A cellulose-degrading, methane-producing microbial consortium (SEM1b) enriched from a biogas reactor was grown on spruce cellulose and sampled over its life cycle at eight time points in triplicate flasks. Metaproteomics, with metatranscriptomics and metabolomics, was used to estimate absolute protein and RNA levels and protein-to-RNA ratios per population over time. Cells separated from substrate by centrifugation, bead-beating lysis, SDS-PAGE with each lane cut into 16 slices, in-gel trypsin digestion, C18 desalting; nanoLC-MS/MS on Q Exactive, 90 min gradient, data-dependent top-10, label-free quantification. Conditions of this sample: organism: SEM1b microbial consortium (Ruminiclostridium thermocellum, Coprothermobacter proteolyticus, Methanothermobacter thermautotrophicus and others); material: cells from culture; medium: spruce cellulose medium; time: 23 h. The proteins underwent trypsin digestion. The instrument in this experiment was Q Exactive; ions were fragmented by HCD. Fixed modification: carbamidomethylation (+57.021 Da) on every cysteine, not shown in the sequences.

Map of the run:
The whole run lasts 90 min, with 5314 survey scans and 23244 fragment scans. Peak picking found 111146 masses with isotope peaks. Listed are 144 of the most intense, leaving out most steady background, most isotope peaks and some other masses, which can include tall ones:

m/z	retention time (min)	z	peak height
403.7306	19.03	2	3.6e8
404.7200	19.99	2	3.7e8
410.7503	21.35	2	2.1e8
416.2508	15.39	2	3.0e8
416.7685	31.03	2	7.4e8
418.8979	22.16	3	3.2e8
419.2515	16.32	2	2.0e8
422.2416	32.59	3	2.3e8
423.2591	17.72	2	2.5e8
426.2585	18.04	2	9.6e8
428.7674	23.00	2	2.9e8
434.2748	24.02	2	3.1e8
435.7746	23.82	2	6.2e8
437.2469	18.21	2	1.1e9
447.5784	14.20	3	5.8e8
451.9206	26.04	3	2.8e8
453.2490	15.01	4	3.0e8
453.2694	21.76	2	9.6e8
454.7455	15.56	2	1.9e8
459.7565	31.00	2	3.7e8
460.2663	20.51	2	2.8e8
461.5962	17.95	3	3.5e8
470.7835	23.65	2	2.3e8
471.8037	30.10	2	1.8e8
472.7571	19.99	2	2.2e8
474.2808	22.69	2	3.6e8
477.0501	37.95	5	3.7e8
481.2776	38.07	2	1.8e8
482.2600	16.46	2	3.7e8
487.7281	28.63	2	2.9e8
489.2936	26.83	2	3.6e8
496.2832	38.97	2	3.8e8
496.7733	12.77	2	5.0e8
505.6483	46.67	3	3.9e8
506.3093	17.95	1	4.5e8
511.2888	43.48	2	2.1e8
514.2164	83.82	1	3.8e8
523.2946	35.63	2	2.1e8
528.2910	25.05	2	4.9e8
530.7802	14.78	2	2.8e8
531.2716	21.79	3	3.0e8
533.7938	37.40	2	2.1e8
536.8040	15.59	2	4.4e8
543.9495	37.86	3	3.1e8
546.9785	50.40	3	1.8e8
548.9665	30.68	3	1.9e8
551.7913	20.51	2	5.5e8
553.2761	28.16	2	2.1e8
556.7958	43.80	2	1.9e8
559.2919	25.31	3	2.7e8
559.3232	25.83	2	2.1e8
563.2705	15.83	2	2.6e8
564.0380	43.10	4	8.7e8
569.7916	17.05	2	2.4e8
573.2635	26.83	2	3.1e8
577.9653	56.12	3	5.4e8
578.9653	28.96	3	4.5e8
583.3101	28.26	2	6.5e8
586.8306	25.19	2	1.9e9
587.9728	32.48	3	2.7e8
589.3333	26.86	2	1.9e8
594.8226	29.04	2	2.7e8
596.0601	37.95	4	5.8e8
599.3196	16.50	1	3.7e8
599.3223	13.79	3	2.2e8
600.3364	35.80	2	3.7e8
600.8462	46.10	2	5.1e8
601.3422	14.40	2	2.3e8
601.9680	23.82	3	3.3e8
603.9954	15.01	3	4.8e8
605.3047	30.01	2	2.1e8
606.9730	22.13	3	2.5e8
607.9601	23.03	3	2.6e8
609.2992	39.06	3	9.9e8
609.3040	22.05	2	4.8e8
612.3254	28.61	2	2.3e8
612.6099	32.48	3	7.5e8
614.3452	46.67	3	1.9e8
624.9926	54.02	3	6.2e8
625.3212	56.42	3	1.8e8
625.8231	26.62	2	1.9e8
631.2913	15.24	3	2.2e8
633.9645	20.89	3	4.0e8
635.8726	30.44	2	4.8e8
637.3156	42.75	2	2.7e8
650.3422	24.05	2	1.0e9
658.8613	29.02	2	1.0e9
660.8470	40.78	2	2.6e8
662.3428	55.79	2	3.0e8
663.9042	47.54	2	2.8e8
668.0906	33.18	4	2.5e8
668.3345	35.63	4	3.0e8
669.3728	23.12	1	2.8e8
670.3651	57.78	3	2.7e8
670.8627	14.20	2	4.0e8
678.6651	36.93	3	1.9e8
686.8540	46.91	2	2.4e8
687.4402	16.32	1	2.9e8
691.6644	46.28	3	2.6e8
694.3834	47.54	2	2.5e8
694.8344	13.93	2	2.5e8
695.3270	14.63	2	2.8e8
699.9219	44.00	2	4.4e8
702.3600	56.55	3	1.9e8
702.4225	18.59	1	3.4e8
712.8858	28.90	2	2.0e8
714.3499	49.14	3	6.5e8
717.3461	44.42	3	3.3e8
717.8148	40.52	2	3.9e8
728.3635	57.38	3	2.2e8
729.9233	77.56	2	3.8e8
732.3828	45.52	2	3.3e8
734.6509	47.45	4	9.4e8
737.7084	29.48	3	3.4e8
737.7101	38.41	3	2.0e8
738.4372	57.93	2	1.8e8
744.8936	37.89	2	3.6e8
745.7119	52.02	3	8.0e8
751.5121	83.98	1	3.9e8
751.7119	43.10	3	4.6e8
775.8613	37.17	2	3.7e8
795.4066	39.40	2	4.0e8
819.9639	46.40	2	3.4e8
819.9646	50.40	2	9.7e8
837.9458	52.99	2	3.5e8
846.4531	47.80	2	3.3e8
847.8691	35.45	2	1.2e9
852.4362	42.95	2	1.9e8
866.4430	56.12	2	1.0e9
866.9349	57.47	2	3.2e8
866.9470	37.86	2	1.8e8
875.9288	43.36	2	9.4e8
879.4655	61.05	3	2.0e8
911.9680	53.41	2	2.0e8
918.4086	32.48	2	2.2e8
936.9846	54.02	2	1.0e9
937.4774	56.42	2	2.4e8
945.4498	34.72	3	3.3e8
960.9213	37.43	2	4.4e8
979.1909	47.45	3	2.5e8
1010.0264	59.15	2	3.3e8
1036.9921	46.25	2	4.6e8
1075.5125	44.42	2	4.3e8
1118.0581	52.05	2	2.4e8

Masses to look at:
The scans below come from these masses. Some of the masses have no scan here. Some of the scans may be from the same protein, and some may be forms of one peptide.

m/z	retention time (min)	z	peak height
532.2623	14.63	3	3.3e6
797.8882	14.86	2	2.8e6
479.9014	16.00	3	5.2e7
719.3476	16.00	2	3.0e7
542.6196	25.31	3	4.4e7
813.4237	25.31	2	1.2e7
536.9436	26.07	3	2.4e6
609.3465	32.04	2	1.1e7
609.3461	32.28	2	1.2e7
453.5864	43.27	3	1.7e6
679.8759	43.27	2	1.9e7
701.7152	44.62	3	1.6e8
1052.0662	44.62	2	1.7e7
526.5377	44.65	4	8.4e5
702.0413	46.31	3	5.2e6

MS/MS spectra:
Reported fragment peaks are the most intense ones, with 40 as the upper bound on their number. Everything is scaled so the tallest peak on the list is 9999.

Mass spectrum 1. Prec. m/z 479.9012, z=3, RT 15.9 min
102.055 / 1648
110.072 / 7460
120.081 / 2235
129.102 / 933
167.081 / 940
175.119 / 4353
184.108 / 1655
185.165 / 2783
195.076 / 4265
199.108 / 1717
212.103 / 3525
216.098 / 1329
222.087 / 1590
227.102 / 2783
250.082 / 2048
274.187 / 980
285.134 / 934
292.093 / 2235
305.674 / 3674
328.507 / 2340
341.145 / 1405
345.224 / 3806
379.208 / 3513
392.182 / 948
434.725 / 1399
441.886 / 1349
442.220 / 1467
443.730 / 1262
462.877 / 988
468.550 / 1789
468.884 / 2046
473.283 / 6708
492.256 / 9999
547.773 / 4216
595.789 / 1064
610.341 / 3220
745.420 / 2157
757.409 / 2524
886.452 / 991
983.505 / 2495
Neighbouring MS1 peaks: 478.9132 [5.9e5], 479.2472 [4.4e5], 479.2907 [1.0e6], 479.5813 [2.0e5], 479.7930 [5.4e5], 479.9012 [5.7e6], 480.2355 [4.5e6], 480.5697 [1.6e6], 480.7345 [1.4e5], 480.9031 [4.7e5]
Putative IDs:
- NPNEPEFHQAVR | firm, 99%
Source protein: Glutamate dehydrogenase (Cthe_0374, A3DCD3, Acetivibrio thermocellus)
Interpreted peaks: 102.055 immonium E; 110.072 immonium H; 120.081 immonium F; 175.119 y1; 184.108 a2; 195.076 b2-17; 199.108 internal-EP-28; 212.103 b2; 227.102 internal-EP; 274.187 y2; 285.134 internal-FH; 305.674 y5^2; 341.145 internal-PNE; 345.224 y3; 379.208 y6^2; 434.725 y7-18^2; 441.886 y11^3; 442.220 y11^3 iso1; 443.730 y7^2; 473.283 y4; 492.256 y8^2; 547.773 y9-18^2; 610.341 y5; 757.409 y6; 886.452 y7; 983.505 y8

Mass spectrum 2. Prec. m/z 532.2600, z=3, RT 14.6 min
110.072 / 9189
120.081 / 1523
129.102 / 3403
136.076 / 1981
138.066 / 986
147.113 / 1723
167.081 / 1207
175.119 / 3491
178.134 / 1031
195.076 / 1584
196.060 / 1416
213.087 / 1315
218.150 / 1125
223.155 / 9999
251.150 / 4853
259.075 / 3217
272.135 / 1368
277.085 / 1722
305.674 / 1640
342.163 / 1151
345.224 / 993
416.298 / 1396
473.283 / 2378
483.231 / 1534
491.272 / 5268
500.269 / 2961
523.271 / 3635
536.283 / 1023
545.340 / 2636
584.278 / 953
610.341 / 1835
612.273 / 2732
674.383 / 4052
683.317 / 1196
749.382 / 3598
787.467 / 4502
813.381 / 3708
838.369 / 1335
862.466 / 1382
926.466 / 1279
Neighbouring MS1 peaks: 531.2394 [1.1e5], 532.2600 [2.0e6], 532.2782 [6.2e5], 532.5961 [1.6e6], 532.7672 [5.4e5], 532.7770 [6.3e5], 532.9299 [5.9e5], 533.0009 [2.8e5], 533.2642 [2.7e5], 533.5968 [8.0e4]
Compared with scan 1, this peptide measures about 157.08 Da heavier. The peaks in common include that scan's y1, y3, y4, y5 and y5^2.
Putative IDs:
- RN(+0.98)PNEPEFHQAVR | good, 85%
Source protein: Glutamate dehydrogenase (Cthe_0374, A3DCD3, Acetivibrio thermocellus)
Interpreted peaks: 110.072 immonium H; 120.081 immonium F; 175.119 y1; 272.135 b2; 305.674 y5^2; 345.224 y3; 473.283 y4; 483.231 b4; 584.278 a5; 610.341 y5; 612.273 b5; 838.369 b7

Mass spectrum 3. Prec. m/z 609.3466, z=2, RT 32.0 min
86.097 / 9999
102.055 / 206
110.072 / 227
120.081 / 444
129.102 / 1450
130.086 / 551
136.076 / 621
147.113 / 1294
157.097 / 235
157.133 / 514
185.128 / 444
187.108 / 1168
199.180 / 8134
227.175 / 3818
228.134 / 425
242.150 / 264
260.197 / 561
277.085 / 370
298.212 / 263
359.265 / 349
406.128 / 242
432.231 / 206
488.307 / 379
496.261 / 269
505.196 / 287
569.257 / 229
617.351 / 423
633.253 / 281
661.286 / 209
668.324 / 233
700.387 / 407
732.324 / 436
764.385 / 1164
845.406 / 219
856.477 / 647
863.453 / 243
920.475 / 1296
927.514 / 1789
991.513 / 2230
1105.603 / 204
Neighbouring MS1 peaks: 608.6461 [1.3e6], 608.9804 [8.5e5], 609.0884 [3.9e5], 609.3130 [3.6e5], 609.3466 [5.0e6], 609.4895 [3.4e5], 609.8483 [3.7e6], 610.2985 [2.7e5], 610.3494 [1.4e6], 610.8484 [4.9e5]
Putative IDs:
- LLAGVM(+15.99)EQ(+0.98)VIK | firm, 99%
Source protein: Glutamate dehydrogenase (Cthe_0374, A3DCD3, Acetivibrio thermocellus)
Interpreted peaks: 86.097 immonium L/I; 102.055 immonium E; 129.102 y1-18; 130.086 y1-17; 147.113 y1; 157.097 internal-GV; 157.133 internal-LA-28; 185.128 internal-LA; 199.180 a2; 227.175 b2; 228.134 internal-AGV; 242.150 internal-LAG; 260.197 y2; 277.085 internal-M(+15.99)E; 298.212 b3; 359.265 y3; 406.128 internal-M(+15.99)EQ(+0.98); 432.231 y7^2; 488.307 y4; 496.261 y9^2; 505.196 internal-VM(+15.99)EQ(+0.98); 617.351 y5; 700.387 y6-64; 764.385 y6; 856.477 y8-64; 863.453 y7; 920.475 y8; 927.514 y9-64; 991.513 y9

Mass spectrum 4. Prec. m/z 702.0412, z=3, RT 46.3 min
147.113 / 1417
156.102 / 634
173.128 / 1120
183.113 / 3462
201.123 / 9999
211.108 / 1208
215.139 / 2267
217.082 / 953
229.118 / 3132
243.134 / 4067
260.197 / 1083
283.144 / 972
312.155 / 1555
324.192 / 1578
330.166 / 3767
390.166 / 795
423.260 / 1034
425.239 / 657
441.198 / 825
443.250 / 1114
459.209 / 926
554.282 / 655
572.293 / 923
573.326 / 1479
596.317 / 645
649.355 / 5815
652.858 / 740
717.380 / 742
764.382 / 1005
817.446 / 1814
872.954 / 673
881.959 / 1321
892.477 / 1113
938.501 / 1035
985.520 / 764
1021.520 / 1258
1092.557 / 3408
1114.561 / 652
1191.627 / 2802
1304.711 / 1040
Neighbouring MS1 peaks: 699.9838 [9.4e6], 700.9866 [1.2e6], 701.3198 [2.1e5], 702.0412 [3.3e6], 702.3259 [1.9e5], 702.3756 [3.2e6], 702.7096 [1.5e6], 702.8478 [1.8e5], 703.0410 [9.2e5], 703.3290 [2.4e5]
Putative IDs:
- EVLESLEIVAEKN(+0.98)PEYLK | firm, 99%
Source protein: Glutamate dehydrogenase (Cthe_0374, A3DCD3, Acetivibrio thermocellus)
Interpreted peaks: 147.113 y1; 201.123 a2; 211.108 b2-18; 215.139 internal-LE-28; 217.082 internal-ES; 229.118 b2; 243.134 internal-LE; 260.197 y2; 312.155 internal-LES-18; 324.192 b3-18; 330.166 internal-LES; 390.166 internal-PEY; 423.260 y3; 443.250 internal-LESL; 459.209 internal-ESLE; 596.317 y10^2; 649.355 y5; 652.858 y11^2; 717.380 y12^2; 764.382 y6; 872.954 y15-18^2; 881.959 y15^2; 892.477 y7; 938.501 y16^2; 1021.520 y8; 1092.557 y9; 1191.627 y10; 1304.711 y11

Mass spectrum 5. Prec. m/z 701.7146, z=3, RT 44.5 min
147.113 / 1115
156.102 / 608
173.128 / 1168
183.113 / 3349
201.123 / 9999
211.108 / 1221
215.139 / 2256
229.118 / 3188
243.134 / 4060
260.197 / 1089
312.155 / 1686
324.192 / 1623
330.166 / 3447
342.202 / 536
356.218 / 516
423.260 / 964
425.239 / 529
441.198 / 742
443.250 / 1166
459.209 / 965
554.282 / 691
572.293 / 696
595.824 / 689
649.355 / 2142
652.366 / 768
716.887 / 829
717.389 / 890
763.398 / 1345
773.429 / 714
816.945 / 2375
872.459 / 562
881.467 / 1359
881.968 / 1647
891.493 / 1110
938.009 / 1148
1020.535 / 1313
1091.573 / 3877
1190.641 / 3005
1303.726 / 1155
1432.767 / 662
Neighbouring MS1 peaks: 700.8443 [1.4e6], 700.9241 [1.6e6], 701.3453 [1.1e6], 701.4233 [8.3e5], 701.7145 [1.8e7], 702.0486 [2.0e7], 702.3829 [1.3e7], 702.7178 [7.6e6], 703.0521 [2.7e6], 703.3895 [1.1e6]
Compared with scan 4, the neutral mass is about 0.98 Da lighter. The peaks in common include that scan's b2, y1, y2, y3 and y5. Shifted by that mass: that scan's y6 to 763.398, y7 to 891.493, y8 to 1020.535, y9 to 1091.573, y10 to 1190.641.
Putative IDs:
- EVLESLEIVAEKNPEYLK | firm, 99%
Source protein: Glutamate dehydrogenase (Cthe_0374, A3DCD3, Acetivibrio thermocellus)
Interpreted peaks: 147.113 y1; 201.123 a2; 211.108 b2-18; 215.139 internal-LE-28; 229.118 b2; 243.134 internal-LE; 260.197 y2; 312.155 internal-LES-18; 324.192 b3-18; 330.166 internal-LES; 342.202 b3; 356.218 internal-LEI; 423.260 y3; 443.250 internal-LESL; 459.209 internal-ESLE; 595.824 y10^2; 649.355 y5; 652.366 y11^2; 716.887 y12^2; 717.389 y12^2 iso1; 763.398 y6; 773.429 y13^2; 816.945 y14^2; 872.459 y15-18^2; 881.467 y15^2; 881.968 y15^2 iso1; 891.493 y7; 938.009 y16^2; 1020.535 y8; 1091.573 y9; 1190.641 y10; 1303.726 y11; 1432.767 y12

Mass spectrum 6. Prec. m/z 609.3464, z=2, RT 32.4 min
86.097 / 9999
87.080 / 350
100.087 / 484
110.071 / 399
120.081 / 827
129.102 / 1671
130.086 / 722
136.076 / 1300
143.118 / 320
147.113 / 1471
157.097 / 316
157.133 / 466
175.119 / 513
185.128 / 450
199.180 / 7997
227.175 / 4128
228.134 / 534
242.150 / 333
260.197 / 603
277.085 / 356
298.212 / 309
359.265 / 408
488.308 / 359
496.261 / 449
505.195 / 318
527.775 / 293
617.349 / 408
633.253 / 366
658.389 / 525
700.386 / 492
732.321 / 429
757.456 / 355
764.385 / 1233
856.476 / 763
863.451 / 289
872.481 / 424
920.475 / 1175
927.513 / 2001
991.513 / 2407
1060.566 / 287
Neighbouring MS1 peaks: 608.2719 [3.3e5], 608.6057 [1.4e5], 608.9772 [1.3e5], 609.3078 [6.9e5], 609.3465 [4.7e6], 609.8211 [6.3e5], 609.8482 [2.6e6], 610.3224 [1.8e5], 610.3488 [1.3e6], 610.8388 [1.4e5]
Same precursor as scan 3 and at about the same time. Recurring here: that scan's y3, y4, y5, y6, y7, y8, y9 and y9^2.
Putative IDs:
- LLAGVM(+15.99)EQ(+0.98)VIK | firm, 99%
Source protein: Glutamate dehydrogenase (Cthe_0374, A3DCD3, Acetivibrio thermocellus)
Interpreted peaks: 86.097 immonium L/I; 129.102 y1-18; 130.086 y1-17; 147.113 y1; 157.097 internal-GV; 157.133 internal-LA-28; 185.128 internal-LA; 199.180 a2; 227.175 b2; 228.134 internal-AGV; 242.150 internal-LAG; 260.197 y2; 277.085 internal-M(+15.99)E; 298.212 b3; 359.265 y3; 488.308 y4; 496.261 y9^2; 505.195 internal-VM(+15.99)EQ(+0.98); 617.349 y5; 700.386 y6-64; 764.385 y6; 856.476 y8-64; 863.451 y7; 920.475 y8; 927.513 y9-64; 991.513 y9

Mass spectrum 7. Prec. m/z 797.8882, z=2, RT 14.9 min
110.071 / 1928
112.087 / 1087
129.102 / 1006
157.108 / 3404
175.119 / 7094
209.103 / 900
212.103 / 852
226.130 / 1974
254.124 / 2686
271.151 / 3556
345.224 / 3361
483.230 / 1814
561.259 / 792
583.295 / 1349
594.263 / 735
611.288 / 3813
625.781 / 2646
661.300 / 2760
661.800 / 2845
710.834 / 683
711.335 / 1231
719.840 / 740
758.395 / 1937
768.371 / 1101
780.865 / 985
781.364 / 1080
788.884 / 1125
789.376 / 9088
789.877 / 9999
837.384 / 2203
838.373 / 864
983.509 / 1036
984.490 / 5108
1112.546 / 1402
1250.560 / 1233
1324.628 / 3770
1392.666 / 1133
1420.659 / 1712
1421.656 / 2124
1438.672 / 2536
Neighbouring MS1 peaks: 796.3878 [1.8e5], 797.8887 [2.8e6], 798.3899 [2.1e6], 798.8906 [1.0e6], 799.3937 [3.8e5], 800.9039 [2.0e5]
Putative IDs:
- RNPNEPEFHQ(+0.98)AVR | firm, 99%
Source protein: Glutamate dehydrogenase (Cthe_0374, A3DCD3, Acetivibrio thermocellus)
Interpreted peaks: 110.071 immonium H; 112.087 immonium R-17; 157.108 y1-18; 175.119 y1; 212.103 internal-NP; 254.124 b2-17; 271.151 b2; 345.224 y3; 561.259 b9^2; 583.295 a5; 594.263 b5-17; 611.288 b5; 625.781 b10^2; 661.300 b11^2; 661.800 b11^2 iso1; 710.834 b12^2; 719.840 y12^2; 758.395 y6; 788.884 parent-18^2; 789.376 parent-17^2; 789.877 parent-17^2 iso1; 837.384 b7; 984.490 y8; 1250.560 b10; 1324.628 y11; 1392.666 a12; 1420.659 b12; 1421.656 y12-17; 1438.672 y12

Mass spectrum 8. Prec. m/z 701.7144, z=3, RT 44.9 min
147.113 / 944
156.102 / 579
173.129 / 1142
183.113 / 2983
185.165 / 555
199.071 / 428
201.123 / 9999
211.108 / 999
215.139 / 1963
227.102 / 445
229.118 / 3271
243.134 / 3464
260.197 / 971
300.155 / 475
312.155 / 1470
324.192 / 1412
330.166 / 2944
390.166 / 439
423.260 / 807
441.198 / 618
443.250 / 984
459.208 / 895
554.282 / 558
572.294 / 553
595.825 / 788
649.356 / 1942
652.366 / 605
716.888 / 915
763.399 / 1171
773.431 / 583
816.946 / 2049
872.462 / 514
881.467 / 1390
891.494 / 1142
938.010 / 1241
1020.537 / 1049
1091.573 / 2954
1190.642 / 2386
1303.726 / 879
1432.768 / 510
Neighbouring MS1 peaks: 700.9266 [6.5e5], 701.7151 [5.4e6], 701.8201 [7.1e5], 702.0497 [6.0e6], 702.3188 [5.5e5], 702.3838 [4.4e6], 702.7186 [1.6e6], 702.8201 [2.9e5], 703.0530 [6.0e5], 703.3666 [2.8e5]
The same precursor as scan 5 and at about the same time. The peaks in common include that scan's y11, y11^2, y12, y12^2, y13^2, y14^2, y15^2 and y16^2.
Putative IDs:
- EVLESLEIVAEKNPEYLK | firm, 99%
Source protein: Glutamate dehydrogenase (Cthe_0374, A3DCD3, Acetivibrio thermocellus)
Interpreted peaks: 147.113 y1; 201.123 a2; 211.108 b2-18; 215.139 internal-LE-28; 227.102 internal-PE; 229.118 b2; 243.134 internal-LE; 260.197 y2; 300.155 internal-VAE; 312.155 internal-LES-18; 324.192 b3-18; 330.166 internal-LES; 390.166 internal-PEY; 423.260 y3; 443.250 internal-LESL; 459.208 internal-ESLE; 595.825 y10^2; 649.356 y5; 652.366 y11^2; 716.888 y12^2; 763.399 y6; 773.431 y13^2; 816.946 y14^2; 872.462 y15-18^2; 881.467 y15^2; 891.494 y7; 938.010 y16^2; 1020.537 y8; 1091.573 y9; 1190.642 y10; 1303.726 y11; 1432.768 y12

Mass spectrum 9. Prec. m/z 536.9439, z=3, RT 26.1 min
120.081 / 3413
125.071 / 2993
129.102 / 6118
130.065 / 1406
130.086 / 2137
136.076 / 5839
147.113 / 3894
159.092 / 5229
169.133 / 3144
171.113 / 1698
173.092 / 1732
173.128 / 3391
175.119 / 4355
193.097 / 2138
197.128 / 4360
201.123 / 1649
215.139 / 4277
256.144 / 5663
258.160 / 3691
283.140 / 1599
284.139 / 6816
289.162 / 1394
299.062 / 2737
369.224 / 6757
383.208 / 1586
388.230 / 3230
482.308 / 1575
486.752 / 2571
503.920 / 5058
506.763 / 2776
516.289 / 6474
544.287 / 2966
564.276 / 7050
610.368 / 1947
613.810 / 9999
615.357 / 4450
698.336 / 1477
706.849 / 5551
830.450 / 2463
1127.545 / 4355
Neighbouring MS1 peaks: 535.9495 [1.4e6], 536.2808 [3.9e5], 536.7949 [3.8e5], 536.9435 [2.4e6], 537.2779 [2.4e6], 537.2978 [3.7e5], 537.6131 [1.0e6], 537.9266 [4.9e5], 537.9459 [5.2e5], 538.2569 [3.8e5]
Putative IDs:
- VPWVDDN(-17.03)GKVQVNR | fair, 70%
Source protein: Glutamate dehydrogenase (Cthe_0374, A3DCD3, Acetivibrio thermocellus), if the peptide is right
Interpreted peaks: 159.092 immonium W; 169.133 a2; 175.119 y1; 197.128 b2; 256.144 internal-PW-28; 283.140 internal-N(-17.03)GK; 284.139 internal-PW; 289.162 y2; 383.208 b3; 388.230 y3; 503.920 y13^3; 506.763 y9^2; 516.289 y4; 564.276 y10^2; 613.810 y11^2; 615.357 y5; 698.336 y12-17^2; 706.849 y12^2; 1127.545 y10

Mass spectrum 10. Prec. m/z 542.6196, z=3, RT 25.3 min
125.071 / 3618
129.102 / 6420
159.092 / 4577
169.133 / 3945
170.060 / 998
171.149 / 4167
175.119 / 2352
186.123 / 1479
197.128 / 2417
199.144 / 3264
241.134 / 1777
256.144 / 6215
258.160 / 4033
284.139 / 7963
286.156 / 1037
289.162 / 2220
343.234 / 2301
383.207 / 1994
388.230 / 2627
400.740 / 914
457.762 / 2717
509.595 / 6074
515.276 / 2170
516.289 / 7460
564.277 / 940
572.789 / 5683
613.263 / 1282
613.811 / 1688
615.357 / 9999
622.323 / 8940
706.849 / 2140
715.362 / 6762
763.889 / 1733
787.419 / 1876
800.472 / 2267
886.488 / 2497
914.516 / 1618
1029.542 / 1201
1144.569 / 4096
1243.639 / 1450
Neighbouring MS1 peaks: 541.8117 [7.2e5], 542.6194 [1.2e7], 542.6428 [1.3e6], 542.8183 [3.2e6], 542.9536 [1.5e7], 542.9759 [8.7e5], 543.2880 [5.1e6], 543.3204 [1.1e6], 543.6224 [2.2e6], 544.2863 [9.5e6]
Putative IDs:
- VPWVDDNGKVQVNR | firm, 99%
Source protein: Glutamate dehydrogenase (Cthe_0374, A3DCD3, Acetivibrio thermocellus)
Interpreted peaks: 159.092 immonium W; 169.133 a2; 175.119 y1; 186.123 internal-GK; 197.128 b2; 256.144 internal-PW-28; 258.160 internal-WV-28; 284.139 internal-PW; 286.156 internal-WV; 289.162 y2; 383.207 b3; 388.230 y3; 400.740 y7^2; 457.762 y8^2; 509.595 y13^3; 515.276 y9^2; 516.289 y4; 564.277 y10-17^2; 572.789 y10^2; 613.263 internal-PWVDD; 613.811 y11-17^2; 615.357 y5; 622.323 y11^2; 706.849 y12-17^2; 715.362 y12^2; 763.889 y13^2; 800.472 y7; 914.516 y8; 1029.542 y9; 1144.569 y10; 1243.639 y11

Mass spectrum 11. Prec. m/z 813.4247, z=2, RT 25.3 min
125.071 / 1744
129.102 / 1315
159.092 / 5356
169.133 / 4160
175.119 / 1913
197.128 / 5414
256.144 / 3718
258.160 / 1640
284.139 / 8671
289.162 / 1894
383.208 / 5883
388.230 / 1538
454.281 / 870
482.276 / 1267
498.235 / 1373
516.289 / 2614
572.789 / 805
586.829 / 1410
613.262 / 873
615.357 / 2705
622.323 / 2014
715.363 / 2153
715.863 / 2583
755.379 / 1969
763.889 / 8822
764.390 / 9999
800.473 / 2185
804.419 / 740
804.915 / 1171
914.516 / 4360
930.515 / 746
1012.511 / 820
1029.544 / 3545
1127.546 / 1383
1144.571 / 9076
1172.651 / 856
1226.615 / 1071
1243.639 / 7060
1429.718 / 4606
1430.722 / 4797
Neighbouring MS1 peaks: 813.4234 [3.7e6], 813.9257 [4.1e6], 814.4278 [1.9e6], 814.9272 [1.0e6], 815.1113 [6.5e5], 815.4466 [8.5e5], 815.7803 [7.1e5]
The same neutral mass as scan 10, at another charge and at about the same time. Recurring here: that scan's y8, y9, y10, y10^2, y11, y11^2, y12^2 and y13^2.
Putative IDs:
- VPWVDDNGKVQVNR | firm, 99%
Source protein: Glutamate dehydrogenase (Cthe_0374, A3DCD3, Acetivibrio thermocellus)
Interpreted peaks: 159.092 immonium W; 169.133 a2; 175.119 y1; 197.128 b2; 256.144 internal-PW-28; 284.139 internal-PW; 289.162 y2; 383.208 b3; 388.230 y3; 454.281 a4; 482.276 b4; 498.235 internal-PWVD; 516.289 y4; 572.789 y10^2; 613.262 internal-PWVDD; 615.357 y5; 622.323 y11^2; 715.363 y12^2; 715.863 y12^2 iso1; 755.379 y13-17^2; 763.889 y13^2; 764.390 y13^2 iso1; 800.473 y7; 804.419 parent-18^2; 804.915 parent-17^2; 914.516 y8; 1012.511 y9-17; 1029.544 y9; 1127.546 y10-17; 1144.571 y10; 1226.615 y11-17; 1243.639 y11; 1429.718 y12; 1430.722 y12 iso1

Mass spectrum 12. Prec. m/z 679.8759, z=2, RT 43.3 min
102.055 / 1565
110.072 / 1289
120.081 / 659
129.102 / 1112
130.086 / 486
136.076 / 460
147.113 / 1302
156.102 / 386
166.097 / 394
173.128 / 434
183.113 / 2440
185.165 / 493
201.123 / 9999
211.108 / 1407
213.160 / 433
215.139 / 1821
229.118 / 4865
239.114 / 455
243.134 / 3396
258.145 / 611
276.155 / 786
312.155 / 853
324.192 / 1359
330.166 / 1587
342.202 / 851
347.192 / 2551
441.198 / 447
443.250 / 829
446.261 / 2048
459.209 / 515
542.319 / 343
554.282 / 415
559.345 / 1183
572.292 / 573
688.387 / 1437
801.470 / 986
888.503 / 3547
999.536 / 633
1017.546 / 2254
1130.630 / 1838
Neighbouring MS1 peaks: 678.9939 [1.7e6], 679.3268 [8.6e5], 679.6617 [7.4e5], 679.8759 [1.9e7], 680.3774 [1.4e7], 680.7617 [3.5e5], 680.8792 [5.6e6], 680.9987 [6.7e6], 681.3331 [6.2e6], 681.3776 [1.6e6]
Against scan 8, the neutral mass is about 744.38 Da lighter. Shared peaks include scan 8's b2 and y1. Moved by the same mass: that scan's y8 to 276.155 (y2 here), y9 to 347.192 (y3 here), y10 to 446.261 (y4 here), y11 to 559.345 (y5 here), y12 to 688.387 (y6 here).
Putative IDs:
- EVLESLEIVAEK | firm, 99%
Source protein: Glutamate dehydrogenase (Cthe_0374, A3DCD3, Acetivibrio thermocellus)
Interpreted peaks: 102.055 a1; 129.102 y1-18; 130.086 y1-17; 147.113 y1; 185.165 internal-VL-28; 201.123 a2; 211.108 b2-18; 213.160 internal-VL; 215.139 internal-LE-28; 229.118 b2; 243.134 internal-LE; 258.145 y2-18; 276.155 y2; 324.192 b3-18; 330.166 y3-17; 342.202 b3; 347.192 y3; 443.250 internal-LESL; 446.261 y4; 459.209 internal-ESLE; 542.319 y5-17; 559.345 y5; 688.387 y6; 801.470 y7; 888.503 y8; 999.536 y9-18; 1017.546 y9; 1130.630 y10

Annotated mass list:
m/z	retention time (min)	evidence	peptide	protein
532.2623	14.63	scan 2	RN(+0.98)PNEPEFHQAVR	Glutamate dehydrogenase (A3DCD3)
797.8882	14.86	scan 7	RNPNEPEFHQ(+0.98)AVR	Glutamate dehydrogenase (A3DCD3)
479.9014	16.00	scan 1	NPNEPEFHQAVR	Glutamate dehydrogenase (A3DCD3)
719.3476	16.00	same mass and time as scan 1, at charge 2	NPNEPEFHQAVR	Glutamate dehydrogenase (A3DCD3)
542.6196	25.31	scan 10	VPWVDDNGKVQVNR	Glutamate dehydrogenase (A3DCD3)
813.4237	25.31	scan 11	VPWVDDNGKVQVNR	Glutamate dehydrogenase (A3DCD3)
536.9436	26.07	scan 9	VPWVDDN(-17.03)GKVQVNR (uncertain)	Glutamate dehydrogenase (A3DCD3), if the peptide is right
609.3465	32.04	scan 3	LLAGVM(+15.99)EQ(+0.98)VIK	Glutamate dehydrogenase (A3DCD3)
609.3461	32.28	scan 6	LLAGVM(+15.99)EQ(+0.98)VIK	Glutamate dehydrogenase (A3DCD3)
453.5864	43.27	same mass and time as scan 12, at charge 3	EVLESLEIVAEK	Glutamate dehydrogenase (A3DCD3)
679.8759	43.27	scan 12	EVLESLEIVAEK	Glutamate dehydrogenase (A3DCD3)
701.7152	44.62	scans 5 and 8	EVLESLEIVAEKNPEYLK	Glutamate dehydrogenase (A3DCD3)
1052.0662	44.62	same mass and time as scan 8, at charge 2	EVLESLEIVAEKNPEYLK	Glutamate dehydrogenase (A3DCD3)
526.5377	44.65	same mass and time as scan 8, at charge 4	EVLESLEIVAEKNPEYLK	Glutamate dehydrogenase (A3DCD3)
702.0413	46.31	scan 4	EVLESLEIVAEKN(+0.98)PEYLK	Glutamate dehydrogenase (A3DCD3)

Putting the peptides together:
- Scans 1, 2, 3, 4, 5, 6, 7, 8, 10, 11 and 12: 6 peptides of Glutamate dehydrogenase (Cthe_0374, A3DCD3, Acetivibrio thermocellus). These scans cover residues 3-44 and 62-75 of its 444 residues. Scan 9 may belong here too.